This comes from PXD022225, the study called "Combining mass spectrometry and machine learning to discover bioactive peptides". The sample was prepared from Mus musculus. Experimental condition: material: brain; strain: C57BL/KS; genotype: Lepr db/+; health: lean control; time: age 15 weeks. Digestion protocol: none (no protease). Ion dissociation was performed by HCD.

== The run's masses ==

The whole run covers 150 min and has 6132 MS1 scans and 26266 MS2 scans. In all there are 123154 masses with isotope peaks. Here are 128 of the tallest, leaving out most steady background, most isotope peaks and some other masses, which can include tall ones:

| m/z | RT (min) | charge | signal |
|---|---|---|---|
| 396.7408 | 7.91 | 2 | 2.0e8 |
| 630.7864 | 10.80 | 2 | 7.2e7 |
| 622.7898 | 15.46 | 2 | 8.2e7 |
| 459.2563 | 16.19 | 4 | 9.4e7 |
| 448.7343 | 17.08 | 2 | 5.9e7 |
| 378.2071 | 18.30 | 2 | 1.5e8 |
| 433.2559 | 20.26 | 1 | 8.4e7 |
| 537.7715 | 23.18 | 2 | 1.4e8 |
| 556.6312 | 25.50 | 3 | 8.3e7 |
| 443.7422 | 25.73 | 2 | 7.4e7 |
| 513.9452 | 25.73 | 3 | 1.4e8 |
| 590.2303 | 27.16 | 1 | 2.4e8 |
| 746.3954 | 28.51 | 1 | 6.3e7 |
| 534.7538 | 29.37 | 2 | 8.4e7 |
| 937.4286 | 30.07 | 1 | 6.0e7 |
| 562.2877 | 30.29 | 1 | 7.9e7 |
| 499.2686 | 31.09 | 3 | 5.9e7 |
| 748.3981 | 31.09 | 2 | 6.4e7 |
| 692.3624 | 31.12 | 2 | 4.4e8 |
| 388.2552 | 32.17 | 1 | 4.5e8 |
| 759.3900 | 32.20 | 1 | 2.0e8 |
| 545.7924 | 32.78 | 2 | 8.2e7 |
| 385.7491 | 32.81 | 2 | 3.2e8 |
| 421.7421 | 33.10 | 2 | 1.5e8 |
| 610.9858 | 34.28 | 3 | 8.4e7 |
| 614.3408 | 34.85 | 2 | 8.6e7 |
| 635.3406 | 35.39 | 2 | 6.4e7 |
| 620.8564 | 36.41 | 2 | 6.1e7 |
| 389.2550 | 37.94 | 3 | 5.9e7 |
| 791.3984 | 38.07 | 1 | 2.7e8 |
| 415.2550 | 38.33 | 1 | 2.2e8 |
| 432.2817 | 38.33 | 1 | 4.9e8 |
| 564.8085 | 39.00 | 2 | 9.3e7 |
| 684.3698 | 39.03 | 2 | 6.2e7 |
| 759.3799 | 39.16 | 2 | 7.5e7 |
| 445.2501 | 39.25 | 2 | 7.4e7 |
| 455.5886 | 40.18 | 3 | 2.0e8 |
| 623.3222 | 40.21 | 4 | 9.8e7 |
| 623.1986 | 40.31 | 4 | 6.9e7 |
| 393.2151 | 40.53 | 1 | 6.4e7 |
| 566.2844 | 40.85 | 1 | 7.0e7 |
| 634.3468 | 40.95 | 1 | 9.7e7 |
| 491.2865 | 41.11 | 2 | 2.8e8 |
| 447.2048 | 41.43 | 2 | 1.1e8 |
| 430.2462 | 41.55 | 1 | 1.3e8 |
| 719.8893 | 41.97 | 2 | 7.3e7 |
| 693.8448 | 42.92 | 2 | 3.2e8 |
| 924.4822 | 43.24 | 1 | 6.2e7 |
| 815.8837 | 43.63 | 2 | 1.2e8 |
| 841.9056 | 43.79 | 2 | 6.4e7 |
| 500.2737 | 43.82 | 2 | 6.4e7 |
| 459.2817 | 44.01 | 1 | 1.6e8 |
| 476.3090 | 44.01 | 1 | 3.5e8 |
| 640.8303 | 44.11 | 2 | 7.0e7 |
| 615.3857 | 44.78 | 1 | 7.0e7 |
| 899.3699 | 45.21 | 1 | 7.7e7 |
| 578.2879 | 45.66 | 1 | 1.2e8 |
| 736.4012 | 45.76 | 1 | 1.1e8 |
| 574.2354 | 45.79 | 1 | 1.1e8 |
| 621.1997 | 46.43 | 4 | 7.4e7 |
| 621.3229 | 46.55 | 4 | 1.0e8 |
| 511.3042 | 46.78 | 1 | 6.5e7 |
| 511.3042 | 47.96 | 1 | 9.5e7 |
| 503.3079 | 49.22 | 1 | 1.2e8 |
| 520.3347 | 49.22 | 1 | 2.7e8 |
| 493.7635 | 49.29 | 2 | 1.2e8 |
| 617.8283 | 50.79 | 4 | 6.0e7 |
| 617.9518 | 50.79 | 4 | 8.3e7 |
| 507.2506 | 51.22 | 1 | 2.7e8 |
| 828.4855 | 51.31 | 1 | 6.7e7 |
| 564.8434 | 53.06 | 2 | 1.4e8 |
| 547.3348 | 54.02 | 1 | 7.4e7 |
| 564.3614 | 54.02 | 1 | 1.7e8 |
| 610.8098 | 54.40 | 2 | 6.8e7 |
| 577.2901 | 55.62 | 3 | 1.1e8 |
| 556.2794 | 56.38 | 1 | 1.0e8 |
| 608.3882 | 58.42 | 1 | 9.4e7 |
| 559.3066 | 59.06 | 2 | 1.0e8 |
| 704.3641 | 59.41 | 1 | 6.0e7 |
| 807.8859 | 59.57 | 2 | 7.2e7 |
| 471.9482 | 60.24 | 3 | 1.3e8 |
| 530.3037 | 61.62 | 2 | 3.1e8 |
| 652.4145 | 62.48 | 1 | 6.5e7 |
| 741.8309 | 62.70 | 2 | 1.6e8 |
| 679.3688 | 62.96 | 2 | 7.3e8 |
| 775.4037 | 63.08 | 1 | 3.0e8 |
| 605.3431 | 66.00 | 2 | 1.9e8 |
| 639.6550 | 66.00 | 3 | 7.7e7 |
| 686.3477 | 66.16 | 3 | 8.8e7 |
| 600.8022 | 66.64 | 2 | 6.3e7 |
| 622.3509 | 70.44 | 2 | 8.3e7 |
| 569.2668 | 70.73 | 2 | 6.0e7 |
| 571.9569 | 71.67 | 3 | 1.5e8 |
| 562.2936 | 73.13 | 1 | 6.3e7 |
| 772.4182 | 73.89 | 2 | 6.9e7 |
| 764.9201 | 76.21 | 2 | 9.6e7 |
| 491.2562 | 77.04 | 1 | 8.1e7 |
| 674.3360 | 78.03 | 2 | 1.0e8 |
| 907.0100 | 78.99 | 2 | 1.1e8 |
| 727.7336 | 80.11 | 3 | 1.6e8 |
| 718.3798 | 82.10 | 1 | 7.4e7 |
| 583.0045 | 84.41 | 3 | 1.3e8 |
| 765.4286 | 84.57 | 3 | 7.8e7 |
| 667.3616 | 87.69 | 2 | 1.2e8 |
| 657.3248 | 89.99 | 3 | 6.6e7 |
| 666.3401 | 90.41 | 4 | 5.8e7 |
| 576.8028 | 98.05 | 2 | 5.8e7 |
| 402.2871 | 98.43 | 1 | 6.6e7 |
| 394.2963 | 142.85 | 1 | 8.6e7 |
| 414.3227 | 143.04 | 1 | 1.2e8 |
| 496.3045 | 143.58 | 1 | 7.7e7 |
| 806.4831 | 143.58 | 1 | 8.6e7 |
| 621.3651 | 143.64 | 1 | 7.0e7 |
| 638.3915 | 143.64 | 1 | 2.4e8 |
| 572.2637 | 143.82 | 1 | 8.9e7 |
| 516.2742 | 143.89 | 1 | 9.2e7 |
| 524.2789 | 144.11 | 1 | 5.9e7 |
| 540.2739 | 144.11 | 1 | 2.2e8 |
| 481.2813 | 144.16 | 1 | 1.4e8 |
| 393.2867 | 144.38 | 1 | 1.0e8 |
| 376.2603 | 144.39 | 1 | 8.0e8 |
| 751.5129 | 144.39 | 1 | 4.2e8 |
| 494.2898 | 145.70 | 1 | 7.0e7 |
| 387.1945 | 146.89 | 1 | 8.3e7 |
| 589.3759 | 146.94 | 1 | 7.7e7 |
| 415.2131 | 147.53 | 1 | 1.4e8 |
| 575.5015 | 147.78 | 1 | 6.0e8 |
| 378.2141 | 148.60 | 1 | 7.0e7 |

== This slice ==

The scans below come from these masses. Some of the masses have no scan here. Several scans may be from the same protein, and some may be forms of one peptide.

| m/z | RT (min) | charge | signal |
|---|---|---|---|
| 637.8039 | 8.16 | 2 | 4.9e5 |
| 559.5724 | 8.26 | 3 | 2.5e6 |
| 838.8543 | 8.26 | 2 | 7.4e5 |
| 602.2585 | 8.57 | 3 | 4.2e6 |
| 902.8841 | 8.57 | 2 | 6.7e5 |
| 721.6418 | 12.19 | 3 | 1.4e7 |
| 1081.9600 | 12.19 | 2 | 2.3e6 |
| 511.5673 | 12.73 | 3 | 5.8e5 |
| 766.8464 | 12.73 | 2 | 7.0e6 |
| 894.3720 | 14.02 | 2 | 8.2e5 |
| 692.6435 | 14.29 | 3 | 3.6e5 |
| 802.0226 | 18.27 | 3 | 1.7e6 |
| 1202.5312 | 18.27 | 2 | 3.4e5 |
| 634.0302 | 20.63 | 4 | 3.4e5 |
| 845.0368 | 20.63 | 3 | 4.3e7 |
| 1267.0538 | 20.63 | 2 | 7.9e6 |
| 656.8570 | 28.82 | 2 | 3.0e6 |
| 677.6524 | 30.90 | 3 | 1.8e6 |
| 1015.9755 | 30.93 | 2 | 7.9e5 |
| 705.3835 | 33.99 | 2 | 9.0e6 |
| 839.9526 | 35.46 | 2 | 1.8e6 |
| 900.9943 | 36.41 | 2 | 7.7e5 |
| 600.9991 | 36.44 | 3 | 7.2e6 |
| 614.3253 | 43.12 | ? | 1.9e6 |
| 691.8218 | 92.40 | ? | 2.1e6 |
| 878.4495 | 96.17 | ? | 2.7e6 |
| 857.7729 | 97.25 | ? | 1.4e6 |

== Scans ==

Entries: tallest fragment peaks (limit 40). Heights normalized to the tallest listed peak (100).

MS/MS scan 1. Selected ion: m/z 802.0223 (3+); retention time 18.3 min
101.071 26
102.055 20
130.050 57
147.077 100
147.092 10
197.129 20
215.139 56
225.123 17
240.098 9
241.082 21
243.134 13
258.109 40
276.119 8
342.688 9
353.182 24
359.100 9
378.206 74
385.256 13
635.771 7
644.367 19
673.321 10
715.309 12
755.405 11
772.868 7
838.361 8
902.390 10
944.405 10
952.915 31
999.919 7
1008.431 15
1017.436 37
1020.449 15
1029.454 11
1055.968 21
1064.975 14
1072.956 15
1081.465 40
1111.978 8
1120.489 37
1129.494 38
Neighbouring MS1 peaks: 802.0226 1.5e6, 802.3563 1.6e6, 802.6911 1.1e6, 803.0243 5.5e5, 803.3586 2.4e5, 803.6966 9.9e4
Peak labels: {"imm Q": 101.071, "a1+": 102.055, "y1-NH3+": 130.050, "y1+": 147.077, "a2+": 215.139, "b2-H2O+": 225.123, "b2+": 243.134, "y2-H2O+": 258.109, "y2+": 276.119, "b3-H2O+": 353.182, "y13++": 838.361, "y14++": 902.390, "y15-NH3++": 944.405, "y15++": 952.915, "y16-H2O++": 1008.431, "y16++": 1017.436, "b16-H2O++": 1020.449, "b16++": 1029.454, "b17-H2O++": 1055.968, "b17++": 1064.975, "y17-NH3++": 1072.956, "y17++": 1081.465, "b18-H2O++": 1120.489, "b18++": 1129.494}
Likeliest peptide: ELQETQQERENEREEEAEQ (0.90)

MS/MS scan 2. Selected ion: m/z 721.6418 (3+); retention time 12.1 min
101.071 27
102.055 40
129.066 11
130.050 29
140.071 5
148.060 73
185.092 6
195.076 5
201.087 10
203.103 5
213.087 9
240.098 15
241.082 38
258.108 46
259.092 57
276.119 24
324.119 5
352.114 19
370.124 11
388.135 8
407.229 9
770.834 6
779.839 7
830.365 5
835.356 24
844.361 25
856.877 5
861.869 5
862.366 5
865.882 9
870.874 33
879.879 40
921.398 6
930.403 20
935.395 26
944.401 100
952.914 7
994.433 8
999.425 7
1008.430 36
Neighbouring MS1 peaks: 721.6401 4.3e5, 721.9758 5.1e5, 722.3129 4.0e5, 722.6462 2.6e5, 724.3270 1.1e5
Peak labels: {"imm Q": 101.071, "a1+": 102.055, "y1-H2O+": 130.050, "y1+": 148.060, "int. EA": 201.087, "a2+": 203.103, "b2-H2O+": 213.087, "y2-H2O+": 258.108, "y2-NH3+": 259.092, "y2+": 276.119, "y3-NH3+": 388.135, "b12-H2O++": 770.834, "b12++": 779.839, "b13-H2O++": 835.356, "b13++": 844.361, "b14-H2O++": 870.874, "b14++": 879.879, "b15-H2O++": 935.395, "b15++": 944.401, "b16-H2O++": 999.425, "b16++": 1008.430}
Likeliest peptide: ETQQERENEREEEAEQE (0.90)

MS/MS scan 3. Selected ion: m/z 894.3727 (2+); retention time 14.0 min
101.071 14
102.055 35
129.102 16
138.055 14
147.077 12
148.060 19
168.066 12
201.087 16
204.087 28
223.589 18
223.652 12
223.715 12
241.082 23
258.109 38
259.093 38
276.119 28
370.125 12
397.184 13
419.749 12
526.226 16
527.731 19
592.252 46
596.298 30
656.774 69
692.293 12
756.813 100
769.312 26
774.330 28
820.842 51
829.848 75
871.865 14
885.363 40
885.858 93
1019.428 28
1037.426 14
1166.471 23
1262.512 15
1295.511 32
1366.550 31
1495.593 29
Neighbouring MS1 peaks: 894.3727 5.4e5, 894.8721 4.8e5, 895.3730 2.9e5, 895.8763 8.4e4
Compared with scan 2, the neutral mass is about 375.17 Da lighter. Shared peaks include that scan's y1+ and y2+. Shifted by that mass, divided by the ion's charge: that scan's b12++ to 592.252 (b9++ here), b13++ to 656.774 (b10++ here), b14++ to 692.293 (b11++ here), b15++ to 756.813 (b12++ here), b16++ to 820.842 (b13++ here).
Peak labels: {"imm Q": 101.071, "imm E": 102.055, "y1+": 148.060, "int. EA": 201.087, "b2+": 241.082, "y2-H2O+": 258.109, "y2-NH3+": 259.093, "y2+": 276.119, "b3+": 397.184, "b4+": 526.226, "b8++": 527.731, "b9++": 592.252, "b10++": 656.774, "b11++": 692.293, "b12++": 756.813, "b6+": 769.312, "y12++": 774.330, "b13++": 820.842, "y13-H2O++": 829.848, "parent-H2O++": 885.363, "parent-NH3++": 885.858, "y8+": 1019.428, "b8-NH3+": 1037.426, "b9-NH3+": 1166.471, "y10+": 1262.512, "b10-NH3+": 1295.511, "b11-NH3+": 1366.550, "b12-NH3+": 1495.593}
Likeliest peptide: [Gln->pyro-Glu]-QERENEREEEAEQE (0.99)

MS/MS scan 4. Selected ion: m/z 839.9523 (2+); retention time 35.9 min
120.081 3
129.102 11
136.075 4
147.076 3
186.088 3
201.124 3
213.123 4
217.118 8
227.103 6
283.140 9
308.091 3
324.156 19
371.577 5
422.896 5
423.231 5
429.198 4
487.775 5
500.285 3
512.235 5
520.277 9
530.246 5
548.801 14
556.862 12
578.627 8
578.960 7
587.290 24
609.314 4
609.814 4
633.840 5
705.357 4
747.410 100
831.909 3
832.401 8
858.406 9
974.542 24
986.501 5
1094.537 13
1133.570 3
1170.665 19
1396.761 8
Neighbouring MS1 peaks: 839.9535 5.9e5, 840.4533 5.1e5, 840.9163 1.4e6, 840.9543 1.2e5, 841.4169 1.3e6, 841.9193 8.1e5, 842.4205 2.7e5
Peak labels: {"b2+": 186.088, "y2+": 217.118, "int. PE": 227.103, "b3+": 283.140, "int. PPE": 324.156, "y10++": 487.775, "int. PPEPV": 520.277, "b7+": 705.357, "y15++": 747.410, "y10+": 974.542, "y12+": 1170.665, "y14+": 1396.761}
Likeliest peptide: NAPPEPVPPPRAAPAPT (0.90)

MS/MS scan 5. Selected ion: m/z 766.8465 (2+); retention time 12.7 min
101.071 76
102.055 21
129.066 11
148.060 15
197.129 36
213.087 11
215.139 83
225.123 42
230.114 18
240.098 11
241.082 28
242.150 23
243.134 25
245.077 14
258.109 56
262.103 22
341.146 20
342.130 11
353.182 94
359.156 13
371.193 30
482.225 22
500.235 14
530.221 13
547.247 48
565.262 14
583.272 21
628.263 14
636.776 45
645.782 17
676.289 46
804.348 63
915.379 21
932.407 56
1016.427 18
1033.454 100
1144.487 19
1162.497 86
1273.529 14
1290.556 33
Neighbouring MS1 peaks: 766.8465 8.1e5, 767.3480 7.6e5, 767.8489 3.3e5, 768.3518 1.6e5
Peak labels: {"imm Q": 101.071, "a1+": 102.055, "y1+": 148.060, "a2+": 215.139, "b2-H2O+": 225.123, "int. TQ": 230.114, "int. QE-H2O": 240.098, "int. LQ": 242.150, "b2+": 243.134, "y2-NH3+": 245.077, "int. QE": 258.109, "y2+": 262.103, "int. QET-H2O": 341.146, "b3-H2O+": 353.182, "int. QET": 359.156, "b3+": 371.193, "b4-H2O+": 482.225, "b4+": 500.235, "y4-NH3+": 530.221, "y4+": 547.247, "b5-H2O+": 583.272, "y10-H2O++": 636.776, "y10++": 645.782, "y5+": 676.289, "y6+": 804.348, "y7-NH3+": 915.379, "y7+": 932.407, "y8-NH3+": 1016.427, "y8+": 1033.454, "y9-H2O+": 1144.487, "y9+": 1162.497, "y10-NH3+": 1273.529, "y10+": 1290.556}
Likeliest peptide: ELQETQQERENE (0.99)

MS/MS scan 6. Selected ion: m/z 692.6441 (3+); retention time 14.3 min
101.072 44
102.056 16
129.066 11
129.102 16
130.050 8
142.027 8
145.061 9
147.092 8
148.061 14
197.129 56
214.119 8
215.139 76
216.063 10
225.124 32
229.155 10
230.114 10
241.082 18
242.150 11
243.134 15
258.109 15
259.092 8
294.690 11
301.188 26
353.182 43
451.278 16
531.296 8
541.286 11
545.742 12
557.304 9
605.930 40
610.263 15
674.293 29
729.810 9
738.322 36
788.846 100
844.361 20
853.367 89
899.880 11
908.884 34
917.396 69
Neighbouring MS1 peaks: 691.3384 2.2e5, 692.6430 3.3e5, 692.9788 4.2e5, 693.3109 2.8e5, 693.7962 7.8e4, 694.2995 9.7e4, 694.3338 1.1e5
Compared with scan 1, the neutral mass is about 328.13 Da lighter. Recurring here: that scan's b2+. Shifted by that mass, divided by the ion's charge: scan 1's y13++ to 674.293 (y10++ here), y14++ to 738.322 (y11++ here), y15++ to 788.846 (y12++ here), y16++ to 853.367 (y13++ here), y17++ to 917.396 (y14++ here).
Peak labels: {"imm Q": 101.072, "a1+": 102.056, "y1-H2O+": 130.050, "y1+": 148.061, "a2+": 215.139, "b2-H2O+": 225.124, "int. TQ": 230.114, "int. LQ": 242.150, "b2+": 243.134, "int. QE": 258.109, "y2-H2O+": 259.092, "b3-H2O+": 353.182, "y8++": 545.742, "y9++": 610.263, "y10++": 674.293, "y11-NH3++": 729.810, "y11++": 738.322, "y12++": 788.846, "y13-H2O++": 844.361, "y13++": 853.367, "y14-NH3++": 908.884, "y14++": 917.396}
Likeliest peptide: ELQETQQERENEREEE (0.99)

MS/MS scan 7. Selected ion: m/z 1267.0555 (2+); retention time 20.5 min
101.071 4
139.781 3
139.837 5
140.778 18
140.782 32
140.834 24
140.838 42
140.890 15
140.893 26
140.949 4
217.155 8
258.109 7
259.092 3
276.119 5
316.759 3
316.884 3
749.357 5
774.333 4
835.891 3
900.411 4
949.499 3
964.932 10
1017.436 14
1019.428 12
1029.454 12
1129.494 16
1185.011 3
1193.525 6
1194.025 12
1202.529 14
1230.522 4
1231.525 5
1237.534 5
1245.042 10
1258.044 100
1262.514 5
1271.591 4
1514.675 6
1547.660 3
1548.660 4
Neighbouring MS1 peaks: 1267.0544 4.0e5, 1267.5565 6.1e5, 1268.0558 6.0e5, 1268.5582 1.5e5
Relative to scan 1, the neutral mass is about 129.05 Da heavier. The peaks in common include scan 1's b16++ and b18++. Moved by the same mass, divided by the ion's charge: scan 1's y15++ to 1017.436 (y16++ here).
Peak labels: {"imm Q": 101.071, "y2-H2O+": 258.109, "y2-NH3+": 259.092, "y2+": 276.119, "y12++": 774.333, "b13++": 835.891, "b14++": 900.411, "b15++": 964.932, "y16++": 1017.436, "y8+": 1019.428, "b16++": 1029.454, "b18++": 1129.494, "b19-NH3++": 1185.011, "b19++": 1193.525, "y19-NH3++": 1194.025, "y19++": 1202.529, "parent-H2O++": 1258.044, "y10+": 1262.514, "b10+": 1271.591, "b12+": 1514.675, "y12+": 1547.660, "y12+ M+1": 1548.660}
Likeliest peptide: ELQETQQERENEREEEAEQE (0.99)

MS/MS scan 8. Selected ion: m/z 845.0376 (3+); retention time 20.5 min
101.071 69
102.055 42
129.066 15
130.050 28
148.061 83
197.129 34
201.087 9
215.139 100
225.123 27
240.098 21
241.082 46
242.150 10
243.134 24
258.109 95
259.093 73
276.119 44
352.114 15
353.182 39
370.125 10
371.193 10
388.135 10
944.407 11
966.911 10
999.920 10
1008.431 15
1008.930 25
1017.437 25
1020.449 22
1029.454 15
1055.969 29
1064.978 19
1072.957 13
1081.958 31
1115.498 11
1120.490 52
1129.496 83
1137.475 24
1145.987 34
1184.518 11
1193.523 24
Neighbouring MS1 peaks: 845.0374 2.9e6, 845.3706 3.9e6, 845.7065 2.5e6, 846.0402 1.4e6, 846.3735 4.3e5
The same neutral mass as scan 7, in a different charge state and at about the same time. Recurring here: that scan's b16++, b18++, b19++, y2+ and y16++.
Peak labels: {"imm Q": 101.071, "a1+": 102.055, "y1-H2O+": 130.050, "y1+": 148.061, "int. EA": 201.087, "a2+": 215.139, "b2-H2O+": 225.123, "int. LQ": 242.150, "b2+": 243.134, "y2-H2O+": 258.109, "y2-NH3+": 259.093, "y2+": 276.119, "b3-H2O+": 353.182, "b3+": 371.193, "y3-NH3+": 388.135, "y15++": 966.911, "y16-H2O++": 1008.431, "y16-NH3++": 1008.930, "y16++": 1017.437, "b16-H2O++": 1020.449, "b16++": 1029.454, "b17-H2O++": 1055.969, "b17++": 1064.978, "y17-H2O++": 1072.957, "y17++": 1081.958, "b18-H2O++": 1120.490, "b18++": 1129.496, "y18-NH3++": 1137.475, "y18++": 1145.987, "b19-H2O++": 1184.518, "b19++": 1193.523}
Likeliest peptide: ELQETQQERENEREEEAEQE (0.90)

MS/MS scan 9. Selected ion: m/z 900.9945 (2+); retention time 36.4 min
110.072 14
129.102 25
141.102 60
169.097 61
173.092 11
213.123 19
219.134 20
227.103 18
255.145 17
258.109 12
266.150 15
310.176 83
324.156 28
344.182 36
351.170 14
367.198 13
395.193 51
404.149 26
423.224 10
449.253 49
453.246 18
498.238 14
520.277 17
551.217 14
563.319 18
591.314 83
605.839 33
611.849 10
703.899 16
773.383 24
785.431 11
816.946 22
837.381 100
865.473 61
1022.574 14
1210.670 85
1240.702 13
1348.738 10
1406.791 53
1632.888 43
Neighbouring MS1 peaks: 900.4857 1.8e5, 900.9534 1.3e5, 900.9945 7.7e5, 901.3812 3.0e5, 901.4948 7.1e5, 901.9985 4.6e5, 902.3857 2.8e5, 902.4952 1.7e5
Peak labels: {"imm H": 110.072, "a2+": 141.102, "b2+": 169.097, "int. PE": 227.103, "y2+": 255.145, "b3+": 266.150, "int. PPE": 324.156, "a4+": 367.198, "b4+": 395.193, "int. PEPV": 423.224, "y4+": 453.246, "int. PPEPV": 520.277, "a6+": 563.319, "b6+": 591.314, "y12++": 605.839, "y14++": 703.899, "y16++": 816.946, "y17++": 865.473, "y12+": 1210.670, "b14+": 1348.738, "y14+": 1406.791, "y16+": 1632.888}
Likeliest peptide: APPEPVPPPRAAPAPTHV (0.90)

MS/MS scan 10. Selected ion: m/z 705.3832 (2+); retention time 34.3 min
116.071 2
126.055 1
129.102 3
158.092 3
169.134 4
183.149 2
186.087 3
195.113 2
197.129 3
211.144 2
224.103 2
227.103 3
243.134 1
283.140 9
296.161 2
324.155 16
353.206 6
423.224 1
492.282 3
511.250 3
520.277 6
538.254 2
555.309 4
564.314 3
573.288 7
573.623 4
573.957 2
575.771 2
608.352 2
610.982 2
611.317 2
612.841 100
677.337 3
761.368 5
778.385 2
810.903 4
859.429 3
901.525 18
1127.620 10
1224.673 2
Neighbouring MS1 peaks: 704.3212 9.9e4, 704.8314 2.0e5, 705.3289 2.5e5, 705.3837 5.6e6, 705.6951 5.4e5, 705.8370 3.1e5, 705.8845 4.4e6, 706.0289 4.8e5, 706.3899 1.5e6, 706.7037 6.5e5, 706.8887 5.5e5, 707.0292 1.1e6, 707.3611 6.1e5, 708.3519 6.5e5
Compared with scan 4, this peptide measures about 269.14 Da lighter. Shared peaks include scan 4's b2+ and b3+. Shifted by that mass, divided by the ion's charge: scan 4's y10++ to 353.206 (y7++ here), y12+ to 901.525 (y9+ here), y14+ to 1127.620 (y11+ here), y15++ to 612.841 (y12++ here).
Peak labels: {"y1+": 116.071, "a2+": 158.092, "int. PV-CO": 169.134, "b2+": 186.087, "int. PP": 195.113, "int. PV": 197.129, "int. PE": 227.103, "b3+": 283.140, "int. PPE": 324.155, "y7++": 353.206, "int. PEPV": 423.224, "int. PPEPV": 520.277, "y11-H2O++": 555.309, "y11++": 564.314, "y6+": 608.352, "y12++": 612.841, "y9+": 901.525, "y11+": 1127.620, "y12+": 1224.673}
Likeliest peptide: NAPPEPVPPPRAAP (0.90)

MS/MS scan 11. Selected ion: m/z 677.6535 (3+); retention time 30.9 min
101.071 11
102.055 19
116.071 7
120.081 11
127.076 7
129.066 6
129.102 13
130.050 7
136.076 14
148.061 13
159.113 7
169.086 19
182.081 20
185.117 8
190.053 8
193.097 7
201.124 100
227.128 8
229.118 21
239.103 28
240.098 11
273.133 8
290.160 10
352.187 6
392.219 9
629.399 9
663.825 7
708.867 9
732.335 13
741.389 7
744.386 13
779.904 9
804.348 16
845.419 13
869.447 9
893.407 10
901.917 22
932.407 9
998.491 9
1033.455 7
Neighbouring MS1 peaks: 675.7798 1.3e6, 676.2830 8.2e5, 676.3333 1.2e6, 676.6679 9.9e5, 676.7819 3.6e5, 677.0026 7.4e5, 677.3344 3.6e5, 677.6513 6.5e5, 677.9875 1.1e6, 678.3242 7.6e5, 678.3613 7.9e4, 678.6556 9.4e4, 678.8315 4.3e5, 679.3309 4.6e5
Compared with scan 5, the neutral mass is about 498.26 Da heavier. The peaks in common include scan 5's y1+, y6+, y7+ and y8+. Shifted by that mass: that scan's b2+ to 741.389 (b7+ here), b3+ to 869.447 (b8+ here), b4+ to 998.491 (b9+ here).
Peak labels: {"imm Q": 101.071, "imm E": 102.055, "y1-H2O+": 130.050, "y1+": 148.061, "a2+": 201.124, "b2+": 229.118, "b7+": 741.389, "y6+": 804.348, "b8+": 869.447, "y15-NH3++": 893.407, "y15++": 901.917, "y7+": 932.407, "b9+": 998.491, "y8+": 1033.455}
Likeliest peptide: DLGGRELQETQQERENE (0.90)

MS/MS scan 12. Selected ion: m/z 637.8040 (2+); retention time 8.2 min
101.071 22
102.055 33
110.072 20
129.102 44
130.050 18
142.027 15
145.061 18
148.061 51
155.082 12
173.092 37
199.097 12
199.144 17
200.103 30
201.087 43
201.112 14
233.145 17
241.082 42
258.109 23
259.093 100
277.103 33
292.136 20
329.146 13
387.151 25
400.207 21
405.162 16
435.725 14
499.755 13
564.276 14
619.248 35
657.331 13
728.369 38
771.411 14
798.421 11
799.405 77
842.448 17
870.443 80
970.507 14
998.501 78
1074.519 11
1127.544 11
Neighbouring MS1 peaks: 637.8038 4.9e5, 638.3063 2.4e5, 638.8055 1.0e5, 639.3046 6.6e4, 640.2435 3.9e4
Peak labels: {"imm Q": 101.071, "imm E": 102.055, "y1-H2O+": 130.050, "y1+": 148.061, "a2+": 173.092, "int. QA": 200.103, "b2+": 201.087, "int. QE": 258.109, "y2-H2O+": 259.093, "y2+": 277.103, "int. AQE": 329.146, "y3-H2O+": 387.151, "b8++": 400.207, "y3+": 405.162, "b9++": 435.725, "b10++": 499.755, "b11++": 564.276, "b6+": 657.331, "b7+": 728.369, "a8+": 771.411, "b8+": 799.405, "a9+": 842.448, "b9+": 870.443, "a10+": 970.507, "b10+": 998.501, "y10+": 1074.519, "b11+": 1127.544}
Likeliest peptide: AEATRQAAAQEE (0.99)

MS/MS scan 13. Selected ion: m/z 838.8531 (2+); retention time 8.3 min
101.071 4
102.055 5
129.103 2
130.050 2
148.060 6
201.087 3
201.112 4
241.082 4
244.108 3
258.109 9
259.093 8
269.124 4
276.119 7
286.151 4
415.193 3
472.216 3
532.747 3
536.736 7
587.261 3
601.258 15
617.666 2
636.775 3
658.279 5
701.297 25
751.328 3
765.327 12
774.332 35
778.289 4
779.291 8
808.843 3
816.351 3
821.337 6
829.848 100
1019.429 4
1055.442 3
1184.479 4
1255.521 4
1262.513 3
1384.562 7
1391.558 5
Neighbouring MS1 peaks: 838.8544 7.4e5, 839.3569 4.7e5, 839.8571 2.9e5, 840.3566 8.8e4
Relative to scan 2, this peptide measures about 486.21 Da lighter. The peaks in common include that scan's y1+ and y2+. Shifted by that mass, divided by the ion's charge: scan 2's b12++ to 536.736 (b8++ here), b13++ to 601.258 (b9++ here), b14++ to 636.775 (b10++ here), b15++ to 701.297 (b11++ here), b16++ to 765.327 (b12++ here).
Peak labels: {"imm Q": 101.071, "a1+": 102.055, "y1-H2O+": 130.050, "y1+": 148.060, "int. EA": 201.087, "y2-H2O+": 258.109, "y2-NH3+": 259.093, "b2-NH3+": 269.124, "y2+": 276.119, "b2+": 286.151, "b3+": 415.193, "b7++": 472.216, "b8++": 536.736, "b9++": 601.258, "b10++": 636.775, "b5+": 658.279, "b11++": 701.297, "b12++": 765.327, "y12++": 774.332, "parent-H2O++": 829.848, "y8+": 1019.429, "b8-NH3+": 1055.442, "b9-NH3+": 1184.479, "b10-NH3+": 1255.521, "y10+": 1262.513, "b11-NH3+": 1384.562, "y11+": 1391.558}
Likeliest peptide: ERENEREEEAEQE (0.99)

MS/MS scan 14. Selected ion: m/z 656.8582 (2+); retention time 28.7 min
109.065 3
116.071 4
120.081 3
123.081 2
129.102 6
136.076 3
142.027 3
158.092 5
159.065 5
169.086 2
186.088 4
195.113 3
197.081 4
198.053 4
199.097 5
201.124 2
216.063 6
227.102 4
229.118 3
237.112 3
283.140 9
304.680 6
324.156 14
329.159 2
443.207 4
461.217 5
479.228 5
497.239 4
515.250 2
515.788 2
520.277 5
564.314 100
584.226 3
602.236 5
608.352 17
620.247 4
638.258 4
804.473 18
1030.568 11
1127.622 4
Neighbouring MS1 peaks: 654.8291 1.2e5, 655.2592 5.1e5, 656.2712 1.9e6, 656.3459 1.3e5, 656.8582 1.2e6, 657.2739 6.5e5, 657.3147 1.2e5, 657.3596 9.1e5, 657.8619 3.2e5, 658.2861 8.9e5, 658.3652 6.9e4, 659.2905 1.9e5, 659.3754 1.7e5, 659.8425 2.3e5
Against scan 10, this peptide measures about 97.05 Da lighter. Shared peaks include scan 10's b2+ and b3+. Shifted by that mass, divided by the ion's charge: scan 10's y7++ to 304.680 (y6++ here), y9+ to 804.473 (y8+ here), y11+ to 1030.568 (y10+ here), y11++ to 515.788 (y10++ here), y12+ to 1127.622 (y11+ here).
Peak labels: {"a2+": 158.092, "b2+": 186.088, "int. PP": 195.113, "int. PE": 227.102, "b3+": 283.140, "y6++": 304.680, "int. PPE": 324.156, "y10++": 515.788, "int. PPEPV": 520.277, "y11++": 564.314, "y6+": 608.352, "y8+": 804.473, "y10+": 1030.568, "y11+": 1127.622}
Likeliest peptide: NAPPEPVPPPRAA (0.90)

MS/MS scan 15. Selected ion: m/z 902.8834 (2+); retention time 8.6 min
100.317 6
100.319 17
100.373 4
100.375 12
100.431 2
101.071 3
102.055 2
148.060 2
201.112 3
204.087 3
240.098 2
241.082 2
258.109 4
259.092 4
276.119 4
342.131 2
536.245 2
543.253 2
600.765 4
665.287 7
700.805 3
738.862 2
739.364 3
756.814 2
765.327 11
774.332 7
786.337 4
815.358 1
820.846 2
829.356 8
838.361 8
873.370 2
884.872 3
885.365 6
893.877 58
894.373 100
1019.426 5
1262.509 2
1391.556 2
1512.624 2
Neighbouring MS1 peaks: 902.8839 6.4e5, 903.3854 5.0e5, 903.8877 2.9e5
Relative to scan 3, the neutral mass is about 17.02 Da heavier. Shared peaks include that scan's y1+, y2+, y8+, y10+ and y12++. Shifted by that mass, divided by the ion's charge: scan 3's b2+ to 258.109, b4+ to 543.253, b6+ to 786.337, b8++ to 536.245, b9++ to 600.765.
Peak labels: {"a1+": 101.071, "imm E": 102.055, "y1+": 148.060, "b2-H2O+": 240.098, "b2-NH3+": 241.082, "b2+": 258.109, "y2-NH3+": 259.092, "y2+": 276.119, "b8++": 536.245, "b4+": 543.253, "b9++": 600.765, "b10++": 665.287, "b11++": 700.805, "b12-NH3++": 756.814, "b12++": 765.327, "y12++": 774.332, "b6+": 786.337, "b13-NH3++": 820.846, "b13++": 829.356, "parent-H2O++": 893.877, "parent-NH3++": 894.373, "y8+": 1019.426, "y10+": 1262.509, "y11+": 1391.556, "b12-NH3+": 1512.624}
Likeliest peptide: QERENEREEEAEQE (0.99)

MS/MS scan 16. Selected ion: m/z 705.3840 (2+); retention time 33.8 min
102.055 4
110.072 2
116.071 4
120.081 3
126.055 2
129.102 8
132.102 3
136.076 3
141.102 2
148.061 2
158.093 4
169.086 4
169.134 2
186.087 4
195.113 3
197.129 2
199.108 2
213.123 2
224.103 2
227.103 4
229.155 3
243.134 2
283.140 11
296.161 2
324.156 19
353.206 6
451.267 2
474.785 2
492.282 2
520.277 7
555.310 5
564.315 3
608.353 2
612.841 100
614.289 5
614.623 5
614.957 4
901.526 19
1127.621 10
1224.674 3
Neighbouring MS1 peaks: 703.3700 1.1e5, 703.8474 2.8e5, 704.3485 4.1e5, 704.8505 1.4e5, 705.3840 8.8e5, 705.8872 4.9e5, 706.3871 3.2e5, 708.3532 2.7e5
The same precursor as scan 10. The peaks in common include scan 10's y1+, y6+, y7++, y9+, y11+, y11++, y12+ and y12++.
Peak labels: {"imm E": 102.055, "y1+": 116.071, "a2+": 158.093, "int. PV-CO": 169.134, "b2+": 186.087, "int. PP": 195.113, "int. PV": 197.129, "int. PE-CO": 199.108, "int. PE": 227.103, "b3+": 283.140, "int. PPE": 324.156, "y7++": 353.206, "y9++": 451.267, "int. PPEPV": 520.277, "y11-H2O++": 555.310, "y11++": 564.315, "y6+": 608.353, "y12++": 612.841, "y9+": 901.526, "y11+": 1127.621, "y12+": 1224.674}
Likeliest peptide: NAPPEPVPPPRAAP (0.90)

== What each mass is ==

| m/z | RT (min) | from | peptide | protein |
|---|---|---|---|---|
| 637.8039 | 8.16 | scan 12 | AEATRQAAAQEE | Vgf |
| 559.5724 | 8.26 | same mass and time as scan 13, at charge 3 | ERENEREEEAEQE | Vgf |
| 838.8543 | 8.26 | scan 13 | ERENEREEEAEQE | Vgf |
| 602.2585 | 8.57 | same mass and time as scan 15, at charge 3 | QERENEREEEAEQE | Vgf |
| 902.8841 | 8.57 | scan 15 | QERENEREEEAEQE | Vgf |
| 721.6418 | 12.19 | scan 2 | ETQQERENEREEEAEQE | Vgf |
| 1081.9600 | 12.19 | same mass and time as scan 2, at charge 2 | ETQQERENEREEEAEQE | Vgf |
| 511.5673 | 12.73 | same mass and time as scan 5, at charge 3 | ELQETQQERENE | Vgf |
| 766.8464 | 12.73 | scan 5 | ELQETQQERENE | Vgf |
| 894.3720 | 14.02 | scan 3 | [Gln->pyro-Glu]-QERENEREEEAEQE | Vgf |
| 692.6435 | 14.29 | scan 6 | ELQETQQERENEREEE | Vgf |
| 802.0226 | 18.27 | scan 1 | ELQETQQERENEREEEAEQ | Vgf |
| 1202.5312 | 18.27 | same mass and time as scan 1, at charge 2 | ELQETQQERENEREEEAEQ | Vgf |
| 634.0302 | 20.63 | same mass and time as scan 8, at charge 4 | ELQETQQERENEREEEAEQE | Vgf |
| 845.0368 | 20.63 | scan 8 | ELQETQQERENEREEEAEQE | Vgf |
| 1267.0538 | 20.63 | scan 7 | ELQETQQERENEREEEAEQE | Vgf |
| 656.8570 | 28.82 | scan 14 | NAPPEPVPPPRAA | Vgf |
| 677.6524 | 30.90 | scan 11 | DLGGRELQETQQERENE | Vgf |
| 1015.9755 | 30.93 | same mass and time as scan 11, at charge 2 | DLGGRELQETQQERENE | Vgf |
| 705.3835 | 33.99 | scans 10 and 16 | NAPPEPVPPPRAAP | Vgf |
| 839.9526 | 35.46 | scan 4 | NAPPEPVPPPRAAPAPT | Vgf |
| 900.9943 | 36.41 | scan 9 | APPEPVPPPRAAPAPTHV | Vgf |
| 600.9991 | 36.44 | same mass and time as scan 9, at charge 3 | APPEPVPPPRAAPAPTHV | Vgf |
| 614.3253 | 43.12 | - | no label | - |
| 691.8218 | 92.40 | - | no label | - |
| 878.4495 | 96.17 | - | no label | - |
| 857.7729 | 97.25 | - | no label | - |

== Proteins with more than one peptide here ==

- Scans 1, 2, 3, 4, 5, 6, 7, 8, 9, 10, 11, 12, 13, 14, 15 and 16: 13 peptides of Neurosecretory protein VGF (Vgf, Q0VGU4). These scans cover residues 314-325, 348-372 and 489-507 of its 617 residues.